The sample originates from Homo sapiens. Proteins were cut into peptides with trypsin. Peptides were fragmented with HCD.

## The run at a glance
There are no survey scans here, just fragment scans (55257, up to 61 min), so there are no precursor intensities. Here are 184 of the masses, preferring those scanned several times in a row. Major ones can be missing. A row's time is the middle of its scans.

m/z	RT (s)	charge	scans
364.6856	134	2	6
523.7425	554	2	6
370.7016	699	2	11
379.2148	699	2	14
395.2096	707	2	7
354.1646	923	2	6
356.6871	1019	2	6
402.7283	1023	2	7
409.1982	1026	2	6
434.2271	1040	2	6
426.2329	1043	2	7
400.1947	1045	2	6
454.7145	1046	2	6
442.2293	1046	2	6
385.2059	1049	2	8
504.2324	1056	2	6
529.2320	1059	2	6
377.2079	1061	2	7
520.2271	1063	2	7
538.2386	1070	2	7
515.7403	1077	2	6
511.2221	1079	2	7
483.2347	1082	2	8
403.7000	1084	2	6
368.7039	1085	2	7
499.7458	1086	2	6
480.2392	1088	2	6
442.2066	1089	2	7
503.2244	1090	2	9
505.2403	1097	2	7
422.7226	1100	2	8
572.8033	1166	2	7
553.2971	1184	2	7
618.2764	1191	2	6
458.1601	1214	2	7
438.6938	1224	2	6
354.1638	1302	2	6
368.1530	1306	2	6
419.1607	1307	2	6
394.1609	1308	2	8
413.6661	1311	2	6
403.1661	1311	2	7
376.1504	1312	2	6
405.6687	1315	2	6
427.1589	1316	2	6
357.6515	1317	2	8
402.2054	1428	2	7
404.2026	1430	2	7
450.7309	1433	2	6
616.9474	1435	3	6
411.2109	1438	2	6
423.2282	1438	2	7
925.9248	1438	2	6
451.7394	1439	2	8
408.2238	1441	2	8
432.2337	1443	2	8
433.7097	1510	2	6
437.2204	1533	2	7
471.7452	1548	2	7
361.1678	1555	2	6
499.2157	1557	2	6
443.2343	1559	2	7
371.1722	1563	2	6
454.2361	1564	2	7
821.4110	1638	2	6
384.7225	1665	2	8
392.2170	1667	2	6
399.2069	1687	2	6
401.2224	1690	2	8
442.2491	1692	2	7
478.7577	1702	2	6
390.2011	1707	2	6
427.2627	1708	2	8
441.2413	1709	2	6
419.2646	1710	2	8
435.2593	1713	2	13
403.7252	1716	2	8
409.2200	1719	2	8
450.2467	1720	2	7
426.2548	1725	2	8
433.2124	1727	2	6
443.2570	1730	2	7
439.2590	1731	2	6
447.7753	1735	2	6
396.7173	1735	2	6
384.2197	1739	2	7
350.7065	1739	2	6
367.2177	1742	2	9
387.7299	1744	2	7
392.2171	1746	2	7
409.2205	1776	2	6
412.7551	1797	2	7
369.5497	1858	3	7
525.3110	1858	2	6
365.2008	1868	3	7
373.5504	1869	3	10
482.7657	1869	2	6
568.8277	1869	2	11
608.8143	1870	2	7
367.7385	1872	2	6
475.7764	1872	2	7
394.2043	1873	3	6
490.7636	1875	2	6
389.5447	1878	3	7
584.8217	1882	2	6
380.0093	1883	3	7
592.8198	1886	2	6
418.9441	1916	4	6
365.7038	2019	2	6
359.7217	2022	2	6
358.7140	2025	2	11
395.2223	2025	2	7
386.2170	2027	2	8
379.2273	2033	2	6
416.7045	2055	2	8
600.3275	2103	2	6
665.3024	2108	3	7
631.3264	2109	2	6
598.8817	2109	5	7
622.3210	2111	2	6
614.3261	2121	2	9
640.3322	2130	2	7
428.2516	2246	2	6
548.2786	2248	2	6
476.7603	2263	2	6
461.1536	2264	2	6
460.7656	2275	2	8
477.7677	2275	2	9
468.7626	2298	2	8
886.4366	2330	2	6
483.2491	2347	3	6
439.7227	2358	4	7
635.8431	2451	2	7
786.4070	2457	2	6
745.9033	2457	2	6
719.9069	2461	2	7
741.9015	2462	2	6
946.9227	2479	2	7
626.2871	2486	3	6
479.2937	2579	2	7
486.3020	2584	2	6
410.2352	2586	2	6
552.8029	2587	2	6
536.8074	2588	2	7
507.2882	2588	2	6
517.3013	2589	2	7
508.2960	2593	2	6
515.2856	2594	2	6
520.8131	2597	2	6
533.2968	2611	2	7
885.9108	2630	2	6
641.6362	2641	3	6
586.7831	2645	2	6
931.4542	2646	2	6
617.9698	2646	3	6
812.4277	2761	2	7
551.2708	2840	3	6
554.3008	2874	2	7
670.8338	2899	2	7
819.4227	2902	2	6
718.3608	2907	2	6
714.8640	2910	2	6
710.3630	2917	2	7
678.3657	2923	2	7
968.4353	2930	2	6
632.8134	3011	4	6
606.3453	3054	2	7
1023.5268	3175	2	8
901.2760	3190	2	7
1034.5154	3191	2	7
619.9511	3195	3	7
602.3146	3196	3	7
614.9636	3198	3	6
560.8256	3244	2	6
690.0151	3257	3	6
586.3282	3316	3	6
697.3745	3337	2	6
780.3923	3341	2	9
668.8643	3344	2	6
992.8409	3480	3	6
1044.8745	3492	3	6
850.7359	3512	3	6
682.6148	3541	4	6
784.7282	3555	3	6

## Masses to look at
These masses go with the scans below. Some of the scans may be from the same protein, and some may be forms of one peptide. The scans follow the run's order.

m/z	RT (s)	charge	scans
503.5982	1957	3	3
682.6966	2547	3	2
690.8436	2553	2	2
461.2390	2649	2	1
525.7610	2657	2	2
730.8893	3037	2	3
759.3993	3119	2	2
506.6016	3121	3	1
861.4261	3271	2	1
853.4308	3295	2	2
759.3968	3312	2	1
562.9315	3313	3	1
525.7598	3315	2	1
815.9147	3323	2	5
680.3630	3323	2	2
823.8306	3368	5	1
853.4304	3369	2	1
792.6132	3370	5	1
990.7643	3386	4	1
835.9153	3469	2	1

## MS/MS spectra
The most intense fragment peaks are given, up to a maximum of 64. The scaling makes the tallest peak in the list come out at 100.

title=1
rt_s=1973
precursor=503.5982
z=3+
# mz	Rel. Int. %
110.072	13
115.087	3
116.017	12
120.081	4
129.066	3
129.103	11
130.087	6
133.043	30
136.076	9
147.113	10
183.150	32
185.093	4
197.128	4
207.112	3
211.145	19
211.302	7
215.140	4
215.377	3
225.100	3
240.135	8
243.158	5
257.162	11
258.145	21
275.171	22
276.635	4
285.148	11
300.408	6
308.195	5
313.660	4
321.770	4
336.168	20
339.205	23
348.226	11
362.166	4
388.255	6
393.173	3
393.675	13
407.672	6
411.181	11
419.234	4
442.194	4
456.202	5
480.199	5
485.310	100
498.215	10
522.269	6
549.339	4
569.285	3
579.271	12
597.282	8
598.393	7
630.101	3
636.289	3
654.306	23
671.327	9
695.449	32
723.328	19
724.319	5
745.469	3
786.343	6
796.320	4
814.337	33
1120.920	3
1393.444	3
Fragment assignments: 147.113: y1 +K | 275.171: y2 +Q | 388.255: y3 +L | 485.310: y4 +P | 243.158: y4^2 | 598.393: y5 +L | 695.449: y6 +P | 348.226: y6^2 | 411.181: b3 +C(+57.02)LH | 498.215: b4 +S | 597.282: b5 +V | 654.306: b6 +G | 814.337: b7 +C(+57.02) | 407.672: b7^2 | 456.202: b8^2 +P | 129.103: y1-H2O | 130.087: y1-NH3 | 257.162: y2-H2O | 258.145: y2-NH3 | 393.173: b3-H2O | 480.199: b4-H2O | 579.271: b5-H2O | 636.289: b6-H2O | 796.320: b7-H2O | 133.043: a1 | 569.285: a5 | 786.343: a7 | 183.150: PL-CO internal | 211.145: PL internal | 225.100: HS internal | 308.195: PLP internal | 339.205: PLQ internal | 549.339: PLPLQ internal | 110.072: imm. H
Call: C(+57.02)LHSVGC(+57.02)PLPLQK
Posterior probability: 99%

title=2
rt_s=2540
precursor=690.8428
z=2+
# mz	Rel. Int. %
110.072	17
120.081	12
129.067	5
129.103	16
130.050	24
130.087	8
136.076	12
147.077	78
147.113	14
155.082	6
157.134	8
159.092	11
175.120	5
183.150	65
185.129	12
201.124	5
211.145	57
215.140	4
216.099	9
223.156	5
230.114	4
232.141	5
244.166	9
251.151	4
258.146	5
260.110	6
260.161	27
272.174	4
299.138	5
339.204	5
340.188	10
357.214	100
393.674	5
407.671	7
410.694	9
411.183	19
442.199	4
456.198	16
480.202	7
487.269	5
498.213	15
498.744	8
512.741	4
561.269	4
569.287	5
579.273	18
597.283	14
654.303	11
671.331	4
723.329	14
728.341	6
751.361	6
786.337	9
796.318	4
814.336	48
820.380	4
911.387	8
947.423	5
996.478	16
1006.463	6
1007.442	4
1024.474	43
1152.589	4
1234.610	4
Relative to scan 1, this peptide measures about 128.10 Da lighter. Shared peaks include that scan's b3, b4, b5, b6, b7, b7^2 and b8^2. Shifted by that mass: scan 1's y4 to 357.214 (y3 here).
Fragment assignments: 147.077: y1 +Q | 260.161: y2 +L | 357.214: y3 +P | 411.183: b3 +C(+57.02)LH | 498.213: b4 +S | 597.283: b5 +V | 654.303: b6 +G | 814.336: b7 +C(+57.02) | 407.671: b7^2 | 911.387: b8 +P | 456.198: b8^2 | 1024.474: b9 +L | 512.741: b9^2 | 561.269: b10^2 +P | 1234.610: b11 +L | 129.067: y1-H2O | 130.050: y1-NH3 | 339.204: y3-H2O | 340.188: y3-NH3 | 480.202: b4-H2O | 579.273: b5-H2O | 796.318: b7-H2O | 1006.463: b9-H2O | 569.287: a5 | 786.337: a7 | 996.478: a9 | 183.150: PL-CO internal | 211.145: PL internal | 223.156: LH-CO internal | 251.151: LH internal | 110.072: imm. H
Call: C(+57.02)LHSVGC(+57.02)PLPLQ
Posterior probability: 99%

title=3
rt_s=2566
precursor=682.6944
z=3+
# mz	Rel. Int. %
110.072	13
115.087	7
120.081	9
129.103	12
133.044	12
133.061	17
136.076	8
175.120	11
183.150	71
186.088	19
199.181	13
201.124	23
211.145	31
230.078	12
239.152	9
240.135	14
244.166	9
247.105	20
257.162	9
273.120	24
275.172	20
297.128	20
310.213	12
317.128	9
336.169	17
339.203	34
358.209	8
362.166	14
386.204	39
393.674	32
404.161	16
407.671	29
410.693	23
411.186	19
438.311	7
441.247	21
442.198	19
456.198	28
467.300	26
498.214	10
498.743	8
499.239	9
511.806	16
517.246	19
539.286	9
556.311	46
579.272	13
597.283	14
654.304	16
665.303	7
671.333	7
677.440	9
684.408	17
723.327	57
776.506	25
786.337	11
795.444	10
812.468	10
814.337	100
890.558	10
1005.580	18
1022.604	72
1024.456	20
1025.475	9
Relative to scan 1, the neutral mass is about 537.29 Da heavier. Recurring here: that scan's b3, b4, b5, b6, b7, b7^2 and b8^2. Shifted by that mass, divided by the ion's charge: scan 1's y1 to 684.408 (y6 here), y2 to 812.468 (y7 here), y4 to 1022.604 (y9 here), y4^2 to 511.806 (y9^2 here).
Fragment assignments: 133.061: y1 +N | 247.105: y2 +N | 556.311: y5 +PLV | 684.408: y6 +K | 812.468: y7 +Q | 1022.604: y9 +PL | 511.806: y9^2 | 411.186: b3 +C(+57.02)LH | 498.214: b4 +S | 597.283: b5 +V | 654.304: b6 +G | 814.337: b7 +C(+57.02) | 407.671: b7^2 | 456.198: b8^2 +P | 230.078: y2-NH3 | 441.247: y4-H2O | 539.286: y5-NH3 | 795.444: y7-NH3 | 1005.580: y9-NH3 | 579.272: b5-H2O | 133.044: a1 | 786.337: a7 | 183.150: PL-CO internal | 211.145: PL internal | 257.162: QK internal | 310.213: PLV internal | 317.128: VGC(+57.02) internal | 339.203: PLQ internal | 404.161: SVGC(+57.02) internal | 438.311: KPLV internal | 467.300: PLQK internal | 677.440: PLPLQK internal | 110.072: imm. H
Call: C(+57.02)LHSVGC(+57.02)PLPLQKPLVNN
Posterior probability: 99%

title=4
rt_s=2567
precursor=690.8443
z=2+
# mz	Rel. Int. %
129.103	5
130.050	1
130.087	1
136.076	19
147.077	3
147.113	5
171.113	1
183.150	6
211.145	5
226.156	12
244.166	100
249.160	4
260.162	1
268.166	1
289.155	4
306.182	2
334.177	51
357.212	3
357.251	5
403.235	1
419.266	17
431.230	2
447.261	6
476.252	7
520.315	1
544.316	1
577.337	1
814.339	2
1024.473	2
The same precursor as scan 2 and at about the same time. Recurring here: that scan's b7, b9, y1, y2 and y3.
Fragment assignments: 147.077: y1 +Q | 260.162: y2 +L | 357.212: y3 +P | 814.339: b7 | 1024.473: b9 +PL | 130.050: y1-NH3
Call: C(+57.02)LHSVGC(+57.02)PLPLQ
Posterior probability: 85%
Could also be: other 15%

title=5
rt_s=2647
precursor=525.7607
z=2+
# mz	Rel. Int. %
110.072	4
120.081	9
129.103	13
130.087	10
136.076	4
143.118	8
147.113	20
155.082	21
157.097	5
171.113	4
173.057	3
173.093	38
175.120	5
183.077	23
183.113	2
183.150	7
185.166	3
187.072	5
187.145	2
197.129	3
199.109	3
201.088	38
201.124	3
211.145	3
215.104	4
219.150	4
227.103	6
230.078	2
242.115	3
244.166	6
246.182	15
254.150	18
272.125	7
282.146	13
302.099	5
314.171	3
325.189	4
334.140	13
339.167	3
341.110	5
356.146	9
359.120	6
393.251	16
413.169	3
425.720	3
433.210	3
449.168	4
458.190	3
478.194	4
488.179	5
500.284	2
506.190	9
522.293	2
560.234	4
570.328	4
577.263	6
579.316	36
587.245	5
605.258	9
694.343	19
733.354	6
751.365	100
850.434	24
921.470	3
Fragment assignments: 147.113: y1 +K | 246.182: y2 +V | 393.251: y3 +F | 522.293: y4 +E | 579.316: y5 +G | 694.343: y6 +D | 751.365: y7 +G | 850.434: y8 +V | 425.720: y8^2 | 921.470: y9 +A | 201.088: b2 +EA | 129.103: y1-H2O | 130.087: y1-NH3 | 733.354: y7-H2O | 183.077: b2-H2O | 282.146: b3-H2O | 339.167: b4-H2O | 173.093: a2 | 143.118: AV-CO internal | 157.097: VG internal | 171.113: AV internal | 173.057: GD internal | 187.072: GE internal | 230.078: GDG internal | 272.125: VGD internal | 302.099: DGE internal | 334.140: GEF internal | 359.120: GDGE internal | 433.210: GEFV internal | 449.168: DGEF internal | 120.081: imm. F
Call: EAVGDGEFVK
Posterior probability: 99%

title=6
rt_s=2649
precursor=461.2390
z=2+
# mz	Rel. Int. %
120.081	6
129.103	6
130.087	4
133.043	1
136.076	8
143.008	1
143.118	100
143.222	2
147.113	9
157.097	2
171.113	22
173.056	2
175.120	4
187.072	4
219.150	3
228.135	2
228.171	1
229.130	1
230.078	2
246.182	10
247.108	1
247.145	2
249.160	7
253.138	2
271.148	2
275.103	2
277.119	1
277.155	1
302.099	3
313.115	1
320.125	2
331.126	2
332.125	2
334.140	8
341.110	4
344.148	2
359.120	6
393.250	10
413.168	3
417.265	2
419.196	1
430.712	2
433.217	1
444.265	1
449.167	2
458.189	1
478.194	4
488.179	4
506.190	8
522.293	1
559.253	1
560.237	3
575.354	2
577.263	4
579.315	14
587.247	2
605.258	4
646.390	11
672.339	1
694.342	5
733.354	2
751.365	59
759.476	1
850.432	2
Compared with scan 5, the neutral mass is about 129.04 Da lighter. The peaks in common include scan 5's y1, y2, y3, y4, y5, y6, y7 and y8.
Fragment assignments: 147.113: y1 +K | 246.182: y2 +V | 393.250: y3 +F | 522.293: y4 +E | 579.315: y5 +G | 694.342: y6 +D | 751.365: y7 +G | 850.432: y8 +V | 171.113: b2 +AV | 228.135: b3 +G | 129.103: y1-H2O | 130.087: y1-NH3 | 228.171: y2-H2O | 253.138: y4-NH3^2 | 733.354: y7-H2O | 143.118: a2 | 157.097: VG internal | 173.056: GD internal | 187.072: GE internal | 219.150: FV-CO internal | 230.078: GDG internal | 247.145: FV internal | 277.119: EF internal | 302.099: DGE internal | 334.140: GEF internal | 359.120: GDGE internal | 449.167: DGEF internal | 120.081: imm. F
Call: AVGDGEFVK
Posterior probability: 99%

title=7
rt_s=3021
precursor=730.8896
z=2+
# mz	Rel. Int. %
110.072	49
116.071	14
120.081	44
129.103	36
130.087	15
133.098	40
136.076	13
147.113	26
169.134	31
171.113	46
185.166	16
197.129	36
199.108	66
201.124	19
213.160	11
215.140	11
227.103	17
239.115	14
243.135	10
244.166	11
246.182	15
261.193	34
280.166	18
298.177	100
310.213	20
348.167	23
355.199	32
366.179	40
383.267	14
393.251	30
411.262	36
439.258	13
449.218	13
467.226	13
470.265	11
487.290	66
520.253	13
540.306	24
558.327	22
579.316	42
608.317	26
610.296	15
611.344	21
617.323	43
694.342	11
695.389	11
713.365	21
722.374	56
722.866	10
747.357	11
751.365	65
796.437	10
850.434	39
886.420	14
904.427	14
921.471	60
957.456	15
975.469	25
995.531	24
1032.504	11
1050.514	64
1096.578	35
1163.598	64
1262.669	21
Against scan 5, the neutral mass is about 410.26 Da heavier. The peaks in common include that scan's y1, y2, y3, y5, y6, y7, y8 and y9. Moved by the same mass: that scan's b2 to 611.344 (b6 here).
Fragment assignments: 147.113: y1 +K | 246.182: y2 +V | 393.251: y3 +F | 579.316: y5 +GE | 694.342: y6 +D | 751.365: y7 +G | 850.434: y8 +V | 921.471: y9 +A | 1050.514: y10 +E | 1163.598: y11 +L | 1262.669: y12 +V | 199.108: b2 +TP | 298.177: b3 +V | 411.262: b4 +L | 540.306: b5 +E | 611.344: b6 +A | 129.103: y1-H2O | 130.087: y1-NH3 | 1032.504: y10-H2O | 280.166: b3-H2O | 171.113: a2 | 383.267: a4 | 722.374: p-NH3^2 | 169.134: PV-CO internal | 185.166: VL-CO internal | 197.129: PV internal | 213.160: VL internal | 215.140: LE-CO internal | 243.135: LE internal | 310.213: PVL internal | 439.258: PVLE internal | 120.081: imm. F
Call: TPVLEAVGDGEFVK
Posterior probability: 99%

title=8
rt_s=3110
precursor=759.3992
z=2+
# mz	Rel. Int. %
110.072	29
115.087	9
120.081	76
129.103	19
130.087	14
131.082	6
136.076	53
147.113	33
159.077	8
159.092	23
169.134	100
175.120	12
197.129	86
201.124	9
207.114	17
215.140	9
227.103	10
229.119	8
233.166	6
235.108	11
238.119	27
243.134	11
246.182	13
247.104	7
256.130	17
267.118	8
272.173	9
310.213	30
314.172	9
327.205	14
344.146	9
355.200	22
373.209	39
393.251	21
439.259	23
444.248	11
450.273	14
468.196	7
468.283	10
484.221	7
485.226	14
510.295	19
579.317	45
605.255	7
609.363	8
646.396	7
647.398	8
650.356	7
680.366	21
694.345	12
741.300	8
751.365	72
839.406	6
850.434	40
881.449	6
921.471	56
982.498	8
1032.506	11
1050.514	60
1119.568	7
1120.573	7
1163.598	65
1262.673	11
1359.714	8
Against scan 7, this peptide measures about 57.02 Da heavier. The peaks in common include that scan's y5, y6, y7, y8, y9, y10, y11 and y12. Shifted by that mass: that scan's b2 to 256.130 (b3 here), b3 to 355.200 (b4 here), b4 to 468.283 (b5 here).
Fragment assignments: 147.113: y1 +K | 246.182: y2 +V | 393.251: y3 +F | 579.317: y5 +GE | 694.345: y6 +D | 751.365: y7 +G | 850.434: y8 +V | 921.471: y9 +A | 1050.514: y10 +E | 1163.598: y11 +L | 1262.673: y12 +V | 1359.714: y13 +P | 680.366: y13^2 | 159.077: b2 +GT | 256.130: b3 +P | 355.200: b4 +V | 468.283: b5 +L | 129.103: y1-H2O | 130.087: y1-NH3 | 1032.506: y10-H2O | 238.119: b3-H2O | 450.273: b5-H2O | 650.356: b7-H2O | 131.082: a2 | 327.205: a4 | 169.134: PV-CO internal | 197.129: PV internal | 215.140: LE-CO internal | 243.134: LE internal | 310.213: PVL internal | 314.172: LEA internal | 439.259: PVLE internal | 510.295: PVLEA internal | 609.363: PVLEAV internal | 120.081: imm. F
Call: GTPVLEAVGDGEFVK
Posterior probability: 99%

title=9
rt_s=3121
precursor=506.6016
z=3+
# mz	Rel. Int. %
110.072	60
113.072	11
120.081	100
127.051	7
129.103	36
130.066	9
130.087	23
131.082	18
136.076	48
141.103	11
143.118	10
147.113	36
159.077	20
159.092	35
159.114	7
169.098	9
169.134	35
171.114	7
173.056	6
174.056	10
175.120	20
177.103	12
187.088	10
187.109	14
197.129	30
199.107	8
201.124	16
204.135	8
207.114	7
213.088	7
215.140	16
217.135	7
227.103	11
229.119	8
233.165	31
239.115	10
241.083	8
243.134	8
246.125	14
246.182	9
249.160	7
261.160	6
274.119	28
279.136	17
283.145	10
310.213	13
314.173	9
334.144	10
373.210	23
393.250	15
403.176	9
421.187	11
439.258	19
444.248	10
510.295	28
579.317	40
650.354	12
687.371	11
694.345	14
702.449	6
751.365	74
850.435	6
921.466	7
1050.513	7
Same neutral mass as scan 8, in a different charge state and at about the same time. Shared peaks include that scan's y2, y3, y5, y6, y7, y8, y9 and y10.
Fragment assignments: 147.113: y1 +K | 246.182: y2 +V | 393.250: y3 +F | 197.129: y3^2 | 579.317: y5 +GE | 694.345: y6 +D | 751.365: y7 +G | 850.435: y8 +V | 921.466: y9 +A | 1050.513: y10 +E | 159.077: b2 +GT | 129.103: y1-H2O | 130.087: y1-NH3 | 650.354: b7-H2O | 131.082: a2 | 310.213: PVL internal | 314.173: LEA internal | 439.258: PVLE internal | 510.295: PVLEA internal | 120.081: imm. F
Call: GTPVLEAVGDGEFVK
Posterior probability: 99%

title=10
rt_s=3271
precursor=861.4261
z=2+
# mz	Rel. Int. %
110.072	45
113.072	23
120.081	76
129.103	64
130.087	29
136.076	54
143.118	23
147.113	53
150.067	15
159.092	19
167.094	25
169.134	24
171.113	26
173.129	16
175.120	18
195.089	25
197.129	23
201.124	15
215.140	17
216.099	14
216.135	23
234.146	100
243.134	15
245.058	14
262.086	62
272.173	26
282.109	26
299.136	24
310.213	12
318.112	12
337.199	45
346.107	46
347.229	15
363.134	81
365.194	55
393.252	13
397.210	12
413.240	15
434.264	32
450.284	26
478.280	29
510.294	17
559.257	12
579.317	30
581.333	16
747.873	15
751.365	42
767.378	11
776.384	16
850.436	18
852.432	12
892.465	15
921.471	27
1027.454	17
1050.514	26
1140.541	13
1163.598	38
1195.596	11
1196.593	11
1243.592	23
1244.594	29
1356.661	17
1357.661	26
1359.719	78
Against scan 8, this peptide measures about 204.05 Da heavier. Recurring here: scan 8's y3, y5, y7, y8, y9, y10, y11 and y13. Moved by the same mass: that scan's b2 to 363.134 (b3 here), b4 to 559.257 (b5 here).
Fragment assignments: 147.113: y1 +K | 393.252: y3 +FV | 579.317: y5 +GE | 751.365: y7 +GD | 850.436: y8 +V | 921.471: y9 +A | 1050.514: y10 +E | 1163.598: y11 +L | 1359.719: y13 +PV | 262.086: b2 +(+57.02)-M(+15.99)G | 363.134: b3 +T | 559.257: b5 +PV | 129.103: y1-H2O | 130.087: y1-NH3 | 299.136: b3-CH4SO | 310.213: PVL internal | 413.240: VLEA internal | 510.294: PVLEA internal | 120.081: imm. F
Call: (+57.02)-M(+15.99)GTPVLEAVGDGEFVK
Posterior probability: 75%
Could also be: other 25%

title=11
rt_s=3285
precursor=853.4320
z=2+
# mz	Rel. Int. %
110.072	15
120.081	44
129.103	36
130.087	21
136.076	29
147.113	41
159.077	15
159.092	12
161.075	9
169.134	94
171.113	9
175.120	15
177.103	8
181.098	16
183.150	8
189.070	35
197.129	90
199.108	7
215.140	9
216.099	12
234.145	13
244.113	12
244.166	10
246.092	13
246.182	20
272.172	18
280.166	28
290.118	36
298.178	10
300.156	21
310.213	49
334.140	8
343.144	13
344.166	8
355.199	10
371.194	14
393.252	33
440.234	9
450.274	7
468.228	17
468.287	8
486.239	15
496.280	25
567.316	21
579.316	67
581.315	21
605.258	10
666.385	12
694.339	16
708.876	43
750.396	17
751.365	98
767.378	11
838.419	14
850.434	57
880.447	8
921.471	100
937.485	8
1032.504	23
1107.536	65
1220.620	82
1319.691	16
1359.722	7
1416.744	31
Against scan 8, this peptide measures about 188.07 Da heavier. Recurring here: that scan's y1, y2, y3, y5, y6, y7, y8 and y9.
Fragment assignments: 147.113: y1 +K | 246.182: y2 +V | 393.252: y3 +F | 579.316: y5 +GE | 694.339: y6 +D | 751.365: y7 +G | 850.434: y8 +V | 921.471: y9 +A | 1107.536: y10 +E(+57.02) | 1220.620: y11 +L | 1319.691: y12 +V | 1416.744: y13 +P | 708.876: y13^2 | 189.070: b2 +MG | 290.118: b3 +T | 486.239: b5 +PV | 129.103: y1-H2O | 130.087: y1-NH3 | 750.396: y14-H2O^2 | 468.228: b5-H2O | 581.315: b6-H2O | 767.378: b7-H2O | 838.419: b8-H2O | 937.485: b9-H2O | 161.075: a2 | 159.077: GT internal | 169.134: PV-CO internal | 171.113: AV internal | 181.098: TP-H2O internal | 197.129: PV internal | 199.108: TP internal | 280.166: TPV-H2O internal | 298.178: TPV internal | 300.156: LE(+57.02) internal | 310.213: PVL internal | 334.140: GEF internal | 355.199: GTPV internal | 371.194: LE(+57.02)A internal | 496.280: PVLE(+57.02) internal | 567.316: PVLE(+57.02)A internal | 666.385: PVLE(+57.02)AV internal | 120.081: imm. F
Call: MGTPVLE(+57.02)AVGDGEFVK
Posterior probability: 90%

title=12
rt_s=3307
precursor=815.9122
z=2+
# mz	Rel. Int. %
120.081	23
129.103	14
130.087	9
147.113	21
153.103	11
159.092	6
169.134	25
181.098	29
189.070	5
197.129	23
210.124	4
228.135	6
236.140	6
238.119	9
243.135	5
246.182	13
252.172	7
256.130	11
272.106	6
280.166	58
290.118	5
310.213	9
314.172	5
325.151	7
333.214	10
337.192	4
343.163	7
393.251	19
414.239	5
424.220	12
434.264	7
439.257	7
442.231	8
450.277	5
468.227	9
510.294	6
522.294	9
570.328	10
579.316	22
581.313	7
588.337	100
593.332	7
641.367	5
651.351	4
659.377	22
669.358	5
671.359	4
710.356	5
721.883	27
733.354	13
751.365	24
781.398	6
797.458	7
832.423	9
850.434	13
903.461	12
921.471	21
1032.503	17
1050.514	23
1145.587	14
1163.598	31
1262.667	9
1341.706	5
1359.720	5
Fragment assignments: none
Call: no reliable match

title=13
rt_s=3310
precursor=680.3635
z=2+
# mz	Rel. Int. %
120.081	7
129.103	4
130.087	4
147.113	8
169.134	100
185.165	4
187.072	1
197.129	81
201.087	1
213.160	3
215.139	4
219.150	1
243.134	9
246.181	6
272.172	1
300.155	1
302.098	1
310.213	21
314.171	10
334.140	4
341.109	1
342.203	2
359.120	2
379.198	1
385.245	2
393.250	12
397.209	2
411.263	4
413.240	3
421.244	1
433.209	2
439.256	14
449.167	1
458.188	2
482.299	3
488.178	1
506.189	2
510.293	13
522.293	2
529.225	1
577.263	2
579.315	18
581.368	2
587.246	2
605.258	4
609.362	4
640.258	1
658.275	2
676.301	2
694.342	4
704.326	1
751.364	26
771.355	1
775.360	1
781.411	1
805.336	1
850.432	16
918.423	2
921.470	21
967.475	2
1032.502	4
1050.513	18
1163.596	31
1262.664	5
Relative to scan 7, this peptide measures about 101.05 Da lighter. Shared peaks include that scan's y5, y6, y7, y8, y9, y10, y11 and y12. Shifted by that mass: scan 7's b3 to 197.129 (b2 here), b4 to 310.213 (b3 here), b5 to 439.256 (b4 here), b6 to 510.293 (b5 here).
Fragment assignments: 147.113: y1 +K | 246.181: y2 +V | 393.250: y3 +F | 522.293: y4 +E | 579.315: y5 +G | 694.342: y6 +D | 751.364: y7 +G | 850.432: y8 +V | 921.470: y9 +A | 1050.513: y10 +E | 1163.596: y11 +L | 1262.664: y12 +V | 197.129: b2 +PV | 310.213: b3 +L | 439.256: b4 +E | 510.293: b5 +A | 609.362: b6 +V | 781.411: b8 +GD | 967.475: b10 +GE | 129.103: y1-H2O | 130.087: y1-NH3 | 1032.502: y10-H2O | 421.244: b4-H2O | 169.134: a2 | 411.263: a4 | 482.299: a5 | 581.368: a6 | 185.165: VL-CO internal | 187.072: GE internal | 201.087: EA internal | 213.160: VL internal | 215.139: LE-CO internal | 243.134: LE internal | 300.155: EAV internal | 302.098: DGE internal | 314.171: LEA internal | 334.140: GEF internal | 342.203: VLE internal | 359.120: GDGE internal | 413.240: VLEA internal | 433.209: GEFV internal | 449.167: DGEF internal | 120.081: imm. F
Call: PVLEAVGDGEFVK
Posterior probability: 99%

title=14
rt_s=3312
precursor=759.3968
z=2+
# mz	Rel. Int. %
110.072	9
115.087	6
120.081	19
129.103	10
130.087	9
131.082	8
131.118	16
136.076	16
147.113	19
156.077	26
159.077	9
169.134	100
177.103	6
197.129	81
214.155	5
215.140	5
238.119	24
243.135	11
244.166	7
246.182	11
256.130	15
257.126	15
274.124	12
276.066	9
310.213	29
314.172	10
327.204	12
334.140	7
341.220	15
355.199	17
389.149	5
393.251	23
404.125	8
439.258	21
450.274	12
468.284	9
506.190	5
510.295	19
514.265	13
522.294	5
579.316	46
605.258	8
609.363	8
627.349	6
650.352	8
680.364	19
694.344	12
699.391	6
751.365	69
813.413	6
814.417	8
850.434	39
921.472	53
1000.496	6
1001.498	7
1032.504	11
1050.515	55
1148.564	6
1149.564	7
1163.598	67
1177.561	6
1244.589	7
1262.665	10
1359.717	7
Same neutral mass as scan 9, in a different charge state, but 3 min later. Recurring here: that scan's y2, y3, y5, y6, y7, y8, y9 and y10.
Fragment assignments: 147.113: y1 +K | 246.182: y2 +V | 393.251: y3 +F | 522.294: y4 +E | 579.316: y5 +G | 694.344: y6 +D | 751.365: y7 +G | 850.434: y8 +V | 921.472: y9 +A | 1050.515: y10 +E | 1163.598: y11 +L | 1262.665: y12 +V | 1359.717: y13 +P | 680.364: y13^2 | 159.077: b2 +GT | 256.130: b3 +P | 355.199: b4 +V | 468.284: b5 +L | 129.103: y1-H2O | 130.087: y1-NH3 | 1032.504: y10-H2O | 238.119: b3-H2O | 450.274: b5-H2O | 650.352: b7-H2O | 131.082: a2 | 327.204: a4 | 169.134: PV-CO internal | 197.129: PV internal | 215.140: LE-CO internal | 243.135: LE internal | 310.213: PVL internal | 314.172: LEA internal | 334.140: GEF internal | 439.258: PVLE internal | 510.295: PVLEA internal | 609.363: PVLEAV internal | 120.081: imm. F
Call: GTPVLEAVGDGEFVK
Posterior probability: 99%

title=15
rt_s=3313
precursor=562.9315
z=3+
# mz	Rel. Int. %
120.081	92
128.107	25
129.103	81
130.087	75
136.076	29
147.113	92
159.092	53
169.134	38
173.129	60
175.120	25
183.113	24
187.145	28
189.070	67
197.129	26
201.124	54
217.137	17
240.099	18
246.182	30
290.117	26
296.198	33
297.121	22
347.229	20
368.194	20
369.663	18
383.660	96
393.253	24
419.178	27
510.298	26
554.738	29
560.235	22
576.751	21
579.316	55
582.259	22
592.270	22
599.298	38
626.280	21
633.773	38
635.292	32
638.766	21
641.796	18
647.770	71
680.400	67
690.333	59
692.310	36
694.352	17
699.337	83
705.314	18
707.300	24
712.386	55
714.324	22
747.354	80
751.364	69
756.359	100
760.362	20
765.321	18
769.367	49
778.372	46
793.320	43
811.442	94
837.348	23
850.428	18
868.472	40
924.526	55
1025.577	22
Against scan 11, this peptide measures about 19.08 Da lighter. The peaks in common include that scan's b2, b3, y1, y2, y3, y5, y7 and y8. Shifted by that mass, divided by the ion's charge: that scan's y13^2 to 699.337.
Fragment assignments: 147.113: y1 +K | 246.182: y2 +V | 393.253: y3 +F | 197.129: y3^2 | 579.316: y5 +GE | 751.364: y7 +GD | 850.428: y8 +V | 699.337: y13^2 | 778.372: y15^2 +GT | 189.070: b2 +MG | 290.117: b3 +T | 837.348: b8 | 129.103: y1-H2O | 130.087: y1-NH3 | 592.270: y11-H2O^2 | 690.333: y13-H2O^2 | 769.367: y15-H2O^2 | 120.081: imm. F
Call: MGTPVLEAVGDGEFVK, carrying a calcium ion in place of two protons (+37.947 Da) at an undetermined site
Posterior probability: 90%

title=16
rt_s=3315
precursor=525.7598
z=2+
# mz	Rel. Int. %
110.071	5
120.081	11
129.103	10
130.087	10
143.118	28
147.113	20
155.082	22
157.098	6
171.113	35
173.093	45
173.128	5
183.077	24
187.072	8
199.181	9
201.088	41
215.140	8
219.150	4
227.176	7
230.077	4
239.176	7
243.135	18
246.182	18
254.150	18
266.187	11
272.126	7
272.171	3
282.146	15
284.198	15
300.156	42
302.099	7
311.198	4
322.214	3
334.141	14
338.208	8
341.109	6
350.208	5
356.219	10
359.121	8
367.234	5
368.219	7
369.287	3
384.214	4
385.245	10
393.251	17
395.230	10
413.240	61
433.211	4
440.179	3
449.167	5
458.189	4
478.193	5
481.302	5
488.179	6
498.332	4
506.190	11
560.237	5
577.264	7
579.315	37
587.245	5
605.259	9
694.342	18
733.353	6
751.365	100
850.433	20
Same precursor as scan 5, but 11 min later. Shared peaks include scan 5's b2, y1, y2, y3, y5, y6, y7 and y8.
Fragment assignments: 147.113: y1 +K | 246.182: y2 +V | 393.251: y3 +F | 579.315: y5 +GE | 694.342: y6 +D | 751.365: y7 +G | 850.433: y8 +V | 201.088: b2 +EA | 300.156: b3 +V | 129.103: y1-H2O | 130.087: y1-NH3 | 733.353: y7-H2O | 183.077: b2-H2O | 282.146: b3-H2O | 173.093: a2 | 143.118: AV-CO internal | 157.098: VG internal | 171.113: AV internal | 187.072: GE internal | 230.077: GDG internal | 272.126: VGD internal | 302.099: DGE internal | 334.141: GEF internal | 359.121: GDGE internal | 433.211: GEFV internal | 449.167: DGEF internal | 120.081: imm. F
Call: EAVGDGEFVK
Posterior probability: 99%

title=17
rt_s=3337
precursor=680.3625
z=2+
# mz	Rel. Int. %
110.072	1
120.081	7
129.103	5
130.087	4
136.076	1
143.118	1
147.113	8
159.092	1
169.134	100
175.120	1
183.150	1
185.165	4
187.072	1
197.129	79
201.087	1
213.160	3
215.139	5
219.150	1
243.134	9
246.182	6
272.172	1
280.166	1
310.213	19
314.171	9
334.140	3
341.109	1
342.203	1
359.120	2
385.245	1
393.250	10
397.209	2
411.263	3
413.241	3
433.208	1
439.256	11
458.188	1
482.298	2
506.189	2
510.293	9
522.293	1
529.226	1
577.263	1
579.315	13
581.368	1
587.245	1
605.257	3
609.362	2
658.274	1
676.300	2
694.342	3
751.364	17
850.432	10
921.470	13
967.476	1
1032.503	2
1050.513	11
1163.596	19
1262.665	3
The same precursor as scan 13 and at about the same time. The peaks in common include scan 13's y5, y6, y7, y8, y9, y10, y11 and y12.
Fragment assignments: 147.113: y1 +K | 246.182: y2 +V | 393.250: y3 +F | 522.293: y4 +E | 579.315: y5 +G | 694.342: y6 +D | 751.364: y7 +G | 850.432: y8 +V | 921.470: y9 +A | 1050.513: y10 +E | 1163.596: y11 +L | 1262.665: y12 +V | 197.129: b2 +PV | 310.213: b3 +L | 439.256: b4 +E | 510.293: b5 +A | 609.362: b6 +V | 967.476: b10 | 129.103: y1-H2O | 130.087: y1-NH3 | 1032.503: y10-H2O | 169.134: a2 | 411.263: a4 | 482.298: a5 | 581.368: a6 | 185.165: VL-CO internal | 187.072: GE internal | 201.087: EA internal | 213.160: VL internal | 215.139: LE-CO internal | 243.134: LE internal | 314.171: LEA internal | 334.140: GEF internal | 342.203: VLE internal | 359.120: GDGE internal | 413.241: VLEA internal | 433.208: GEFV internal | 120.081: imm. F
Call: PVLEAVGDGEFVK
Posterior probability: 99%

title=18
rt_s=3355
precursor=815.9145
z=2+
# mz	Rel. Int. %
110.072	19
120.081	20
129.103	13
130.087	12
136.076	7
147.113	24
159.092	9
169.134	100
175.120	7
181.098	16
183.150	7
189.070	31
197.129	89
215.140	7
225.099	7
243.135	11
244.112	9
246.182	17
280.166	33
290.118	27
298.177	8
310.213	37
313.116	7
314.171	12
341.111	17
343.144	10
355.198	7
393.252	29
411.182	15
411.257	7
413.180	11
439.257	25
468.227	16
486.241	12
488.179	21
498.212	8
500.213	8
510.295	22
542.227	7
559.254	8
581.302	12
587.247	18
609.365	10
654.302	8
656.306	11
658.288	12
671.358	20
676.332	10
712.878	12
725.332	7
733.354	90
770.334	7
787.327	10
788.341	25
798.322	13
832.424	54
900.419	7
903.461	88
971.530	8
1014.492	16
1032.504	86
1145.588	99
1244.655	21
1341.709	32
Compared with scan 11, this peptide measures about 75.04 Da lighter. The peaks in common include that scan's b2, b3, b5, y1, y2 and y3. Moved by the same mass: scan 11's y7 to 676.332 (y6 here), y10 to 1032.504, y11 to 1145.588, y12 to 1244.655, y13 to 1341.709.
Fragment assignments: 147.113: y1 +K | 246.182: y2 +V | 393.252: y3 +F | 676.332: y6 +D(-18.01)GE | 733.354: y7 +G | 832.424: y8 +V | 903.461: y9 +A | 1032.504: y10 +E | 1145.588: y11 +L | 1244.655: y12 +V | 1341.709: y13 +P | 671.358: y13^2 | 189.070: b2 +MG | 290.118: b3 +T | 486.241: b5 +PV | 129.103: y1-H2O | 130.087: y1-NH3 | 1014.492: y10-H2O | 712.878: y14-H2O^2 | 468.227: b5-H2O | 169.134: PV-CO internal | 197.129: PV internal | 215.140: LE-CO internal | 243.135: LE internal | 280.166: TPV-H2O internal | 298.177: TPV internal | 310.213: PVL internal | 314.171: LEA internal | 341.111: GD(-18.01)GE internal | 355.198: GTPV internal | 439.257: PVLE internal | 510.295: PVLEA internal | 609.365: PVLEAV internal | 120.081: imm. F
Call: MGTPVLEAVGD(-18.01)GEFVK
Posterior probability: 55%
Could also be: MGTPVLEAVGDGE(-18.01)FVK 30%

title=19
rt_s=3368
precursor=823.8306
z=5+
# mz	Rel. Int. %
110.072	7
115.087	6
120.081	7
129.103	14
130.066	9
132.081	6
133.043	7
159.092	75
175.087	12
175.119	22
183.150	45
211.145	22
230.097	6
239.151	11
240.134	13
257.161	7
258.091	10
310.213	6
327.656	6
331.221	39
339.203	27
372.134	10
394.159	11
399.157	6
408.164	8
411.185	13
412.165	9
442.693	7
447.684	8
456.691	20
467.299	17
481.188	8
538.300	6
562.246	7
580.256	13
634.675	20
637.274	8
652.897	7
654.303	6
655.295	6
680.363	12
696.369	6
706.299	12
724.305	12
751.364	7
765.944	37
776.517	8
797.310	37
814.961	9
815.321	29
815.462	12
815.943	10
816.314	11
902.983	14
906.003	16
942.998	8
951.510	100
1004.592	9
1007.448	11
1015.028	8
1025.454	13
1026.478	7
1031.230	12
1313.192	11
Fragment assignments: 175.119: y1 +R | 331.221: y2 +R | 652.897: y11^2 | 765.944: y13^2 +PE | 902.983: y15^2 +C(+57.02)N | 951.510: y16^2 +P | 634.675: y16^3 | 1313.192: y22^2 | 1031.230: y26^3 | 411.185: b3 +C(+57.02)LH | 654.303: b6 +SVG | 327.656: b6^2 | 942.998: y16-NH3^2 | 133.043: a1 | 183.150: PL-CO internal | 211.145: PL internal | 230.097: C(+57.02)P-CO internal | 257.161: QK internal | 258.091: C(+57.02)P internal | 310.213: PLV internal | 339.203: PLQ internal | 372.134: PC(+57.02)N internal | 467.299: PLQK internal | 538.300: PLVNN internal | 110.072: imm. H | 159.092: imm. W
Call: C(+57.02)LHSVGC(+57.02)PLPLQKPLVNNWPC(+57.02)NPELTLIAHLPDRR
Posterior probability: 90%

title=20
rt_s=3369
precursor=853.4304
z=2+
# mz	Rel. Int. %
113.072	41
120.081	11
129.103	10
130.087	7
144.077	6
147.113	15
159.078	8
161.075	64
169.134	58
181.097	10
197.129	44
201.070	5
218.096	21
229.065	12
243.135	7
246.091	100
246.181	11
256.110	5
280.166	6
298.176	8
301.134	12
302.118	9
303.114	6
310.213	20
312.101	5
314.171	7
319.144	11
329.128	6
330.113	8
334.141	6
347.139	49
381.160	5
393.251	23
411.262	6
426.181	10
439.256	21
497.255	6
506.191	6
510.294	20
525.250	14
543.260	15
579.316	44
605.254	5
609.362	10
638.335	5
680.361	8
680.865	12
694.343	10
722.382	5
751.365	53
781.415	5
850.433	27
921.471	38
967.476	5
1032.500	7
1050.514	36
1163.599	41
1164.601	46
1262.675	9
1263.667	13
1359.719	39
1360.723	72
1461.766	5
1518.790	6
Same precursor as scan 11. A modification may sit on another residue here, which would move the fragments between the two sites. Recurring here: that scan's y1, y2, y3, y5, y6, y7, y8 and y9.
Fragment assignments: 147.113: y1 +K | 246.181: y2 +V | 393.251: y3 +F | 579.316: y5 +GE | 694.343: y6 +D | 751.365: y7 +G | 850.433: y8 +V | 921.471: y9 +A | 1050.514: y10 +E | 1163.599: y11 +L | 1262.675: y12 +V | 1359.719: y13 +P | 680.361: y13^2 | 246.091: b2 +M(+57.02)G | 347.139: b3 +T | 543.260: b5 +PV | 129.103: y1-H2O | 130.087: y1-NH3 | 1032.500: y10-H2O | 329.128: b3-H2O | 426.181: b4-H2O | 525.250: b5-H2O | 638.335: b6-H2O | 161.075: a1 | 218.096: a2 | 319.144: a3 | 159.078: GT internal | 169.134: PV-CO internal | 197.129: PV internal | 243.135: LE internal | 280.166: TPV-H2O internal | 298.176: TPV internal | 310.213: PVL internal | 314.171: LEA internal | 334.141: GEF internal | 411.262: TPVL internal | 439.256: PVLE internal | 510.294: PVLEA internal | 609.362: PVLEAV internal | 120.081: imm. F | 680.865: y13^2 iso1 | 1164.601: y11 iso1
Call: M(+57.02)GTPVLEAVGDGEFVK
Posterior probability: 60%
Could also be: (+57.02)-MGTPVLEAVGDGEFVK 10%; other 30%

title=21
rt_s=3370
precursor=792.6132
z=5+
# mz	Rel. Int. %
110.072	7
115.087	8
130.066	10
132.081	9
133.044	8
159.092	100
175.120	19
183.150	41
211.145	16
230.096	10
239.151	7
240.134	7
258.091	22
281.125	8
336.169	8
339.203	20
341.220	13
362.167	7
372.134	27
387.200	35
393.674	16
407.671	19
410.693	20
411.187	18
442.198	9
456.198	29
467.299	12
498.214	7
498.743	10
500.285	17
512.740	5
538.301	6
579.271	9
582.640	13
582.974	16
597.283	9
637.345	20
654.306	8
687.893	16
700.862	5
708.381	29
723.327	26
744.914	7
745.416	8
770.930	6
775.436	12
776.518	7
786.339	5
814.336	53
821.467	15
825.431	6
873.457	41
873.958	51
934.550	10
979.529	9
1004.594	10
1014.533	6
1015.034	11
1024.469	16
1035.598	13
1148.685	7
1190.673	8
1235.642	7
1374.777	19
Relative to scan 19, the neutral mass is about 156.09 Da lighter. The peaks in common include that scan's b3, b6 and y1. Shifted by that mass, divided by the ion's charge: that scan's y13^2 to 687.893 (y12^2 here), y16^2 to 873.457 (y15^2 here), y16^3 to 582.640 (y15^3 here).
Fragment assignments: 175.120: y1 +R | 387.200: y3 +PD | 500.285: y4 +L | 637.345: y5 +H | 708.381: y6 +A | 821.467: y7 +I | 934.550: y8 +L | 1035.598: y9 +T | 1148.685: y10 +L | 1374.777: y12 +PE | 687.893: y12^2 | 744.914: y13^2 +N | 873.457: y15^2 +PC(+57.02) | 582.640: y15^3 | 411.187: b3 +C(+57.02)LH | 498.214: b4 +S | 597.283: b5 +V | 654.306: b6 +G | 814.336: b7 +C(+57.02) | 407.671: b7^2 | 456.198: b8^2 +P | 1024.469: b9 +L | 512.740: b9^2 | 1014.533: b18^2 | 579.271: b5-H2O | 133.044: a1 | 786.339: a7 | 183.150: PL-CO internal | 211.145: PL internal | 230.096: C(+57.02)P-CO internal | 258.091: C(+57.02)P internal | 339.203: PLQ internal | 372.134: PC(+57.02)N internal | 467.299: PLQK internal | 538.301: PLVNN internal | 110.072: imm. H | 159.092: imm. W | 582.974: y15^3 iso1 | 745.416: y13^2 iso1 | 873.958: y15^2 iso1 | 1015.034: b18^2 iso1
Call: C(+57.02)LHSVGC(+57.02)PLPLQKPLVNNWPC(+57.02)NPELTLIAHLPDR
Posterior probability: 99%

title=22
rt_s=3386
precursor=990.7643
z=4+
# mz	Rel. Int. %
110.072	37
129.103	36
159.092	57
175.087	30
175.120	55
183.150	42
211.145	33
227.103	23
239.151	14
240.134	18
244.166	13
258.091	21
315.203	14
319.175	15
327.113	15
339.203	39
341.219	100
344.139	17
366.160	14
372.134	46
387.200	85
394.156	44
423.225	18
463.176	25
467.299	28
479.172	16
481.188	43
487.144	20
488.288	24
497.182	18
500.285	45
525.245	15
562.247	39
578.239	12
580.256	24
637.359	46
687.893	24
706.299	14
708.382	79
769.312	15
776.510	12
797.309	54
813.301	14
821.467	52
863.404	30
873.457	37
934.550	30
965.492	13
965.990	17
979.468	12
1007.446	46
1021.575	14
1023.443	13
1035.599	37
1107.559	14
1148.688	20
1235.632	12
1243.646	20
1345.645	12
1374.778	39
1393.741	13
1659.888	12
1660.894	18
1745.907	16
Fragment assignments: 175.120: y1 +R | 387.200: y3 +PD | 500.285: y4 +L | 319.175: y5^2 +H | 708.382: y6 +A | 821.467: y7 +I | 934.550: y8 +L | 1035.599: y9 +T | 1148.688: y10 +L | 1374.778: y12 +PE | 687.893: y12^2 | 1745.907: y15 +PC(+57.02)N | 873.457: y15^2 | 1235.632: y21^2 | 1345.645: b12-NH3 | 339.203: PLQ internal | 372.134: PC(+57.02)N internal | 467.299: PLQK internal | 110.072: imm. H | 159.092: imm. W
Call: C(+57.02)LHSVGC(+57.02)PLPLQKPLVN(+0.98)NWPC(+57.02)NPELTLIAHLPDR
Posterior probability: 35%
Could also be: C(+57.02)LHSVGC(+57.02)PLPLQKPLVNNWPC(+57.02)NPELTLIAHLPDR via the M+1 peak 30%; C(+57.02)LHSVGC(+57.02)PLPLQKPLVNN(+0.98)WPC(+57.02)NPELTLIAHLPDR 25%

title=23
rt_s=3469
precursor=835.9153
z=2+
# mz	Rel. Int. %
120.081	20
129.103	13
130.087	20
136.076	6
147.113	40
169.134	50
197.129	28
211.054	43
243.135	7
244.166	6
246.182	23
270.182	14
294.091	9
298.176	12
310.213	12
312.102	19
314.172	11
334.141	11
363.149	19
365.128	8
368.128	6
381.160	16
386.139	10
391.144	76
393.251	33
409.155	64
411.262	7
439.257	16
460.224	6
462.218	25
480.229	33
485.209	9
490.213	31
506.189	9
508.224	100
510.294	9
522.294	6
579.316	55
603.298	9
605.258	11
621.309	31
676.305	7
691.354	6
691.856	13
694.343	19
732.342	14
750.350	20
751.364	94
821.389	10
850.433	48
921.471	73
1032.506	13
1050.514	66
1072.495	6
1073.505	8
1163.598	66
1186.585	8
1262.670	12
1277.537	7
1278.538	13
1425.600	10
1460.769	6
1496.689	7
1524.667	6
Fragment assignments: none
Call: no reliable match

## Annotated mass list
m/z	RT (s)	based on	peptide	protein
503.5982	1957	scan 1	C(+57.02)LHSVGC(+57.02)PLPLQK	PCK1
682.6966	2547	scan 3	C(+57.02)LHSVGC(+57.02)PLPLQKPLVNN	PCK1
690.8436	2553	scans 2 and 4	C(+57.02)LHSVGC(+57.02)PLPLQ	PCK1
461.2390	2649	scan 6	AVGDGEFVK	PCK1
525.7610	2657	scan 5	EAVGDGEFVK	PCK1
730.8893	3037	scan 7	TPVLEAVGDGEFVK	PCK1
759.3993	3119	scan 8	GTPVLEAVGDGEFVK	PCK1
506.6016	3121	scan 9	GTPVLEAVGDGEFVK	PCK1
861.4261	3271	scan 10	(+57.02)-M(+15.99)GTPVLEAVGDGEFVK (uncertain)	PCK1, if the peptide is right
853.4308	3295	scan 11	MGTPVLE(+57.02)AVGDGEFVK	PCK1
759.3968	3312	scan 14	GTPVLEAVGDGEFVK	PCK1
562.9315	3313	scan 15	MGTPVLEAVGDGEFVK with a calcium ion in place of two protons (+37.947 Da); the site is not settled	PCK1
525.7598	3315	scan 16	EAVGDGEFVK	PCK1
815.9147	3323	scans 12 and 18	MGTPVLEAVGD(-18.01)GEFVK (site uncertain)	PCK1
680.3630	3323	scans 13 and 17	PVLEAVGDGEFVK	PCK1
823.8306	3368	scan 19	C(+57.02)LHSVGC(+57.02)PLPLQKPLVNNWPC(+57.02)NPELTLIAHLPDRR	PCK1
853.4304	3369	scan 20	M(+57.02)GTPVLEAVGDGEFVK (uncertain)	PCK1, if the peptide is right
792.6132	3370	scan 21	C(+57.02)LHSVGC(+57.02)PLPLQKPLVNNWPC(+57.02)NPELTLIAHLPDR	PCK1
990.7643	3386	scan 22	C(+57.02)LHSVGC(+57.02)PLPLQKPLVN(+0.98)NWPC(+57.02)NPELTLIAHLPDR (uncertain)	PCK1
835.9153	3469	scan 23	unknown	-

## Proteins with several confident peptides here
- Scans 1, 2, 3, 4, 5, 6, 7, 8, 9, 11, 13, 14, 15, 16, 17, 18, 19, 21 and 22: 11 peptides of Phosphoenolpyruvate carboxykinase, cytosolic [GTP] (PCK1, P35558). These scans cover residues 176-226 of its 622 residues. Scans 10 and 20 may belong here too.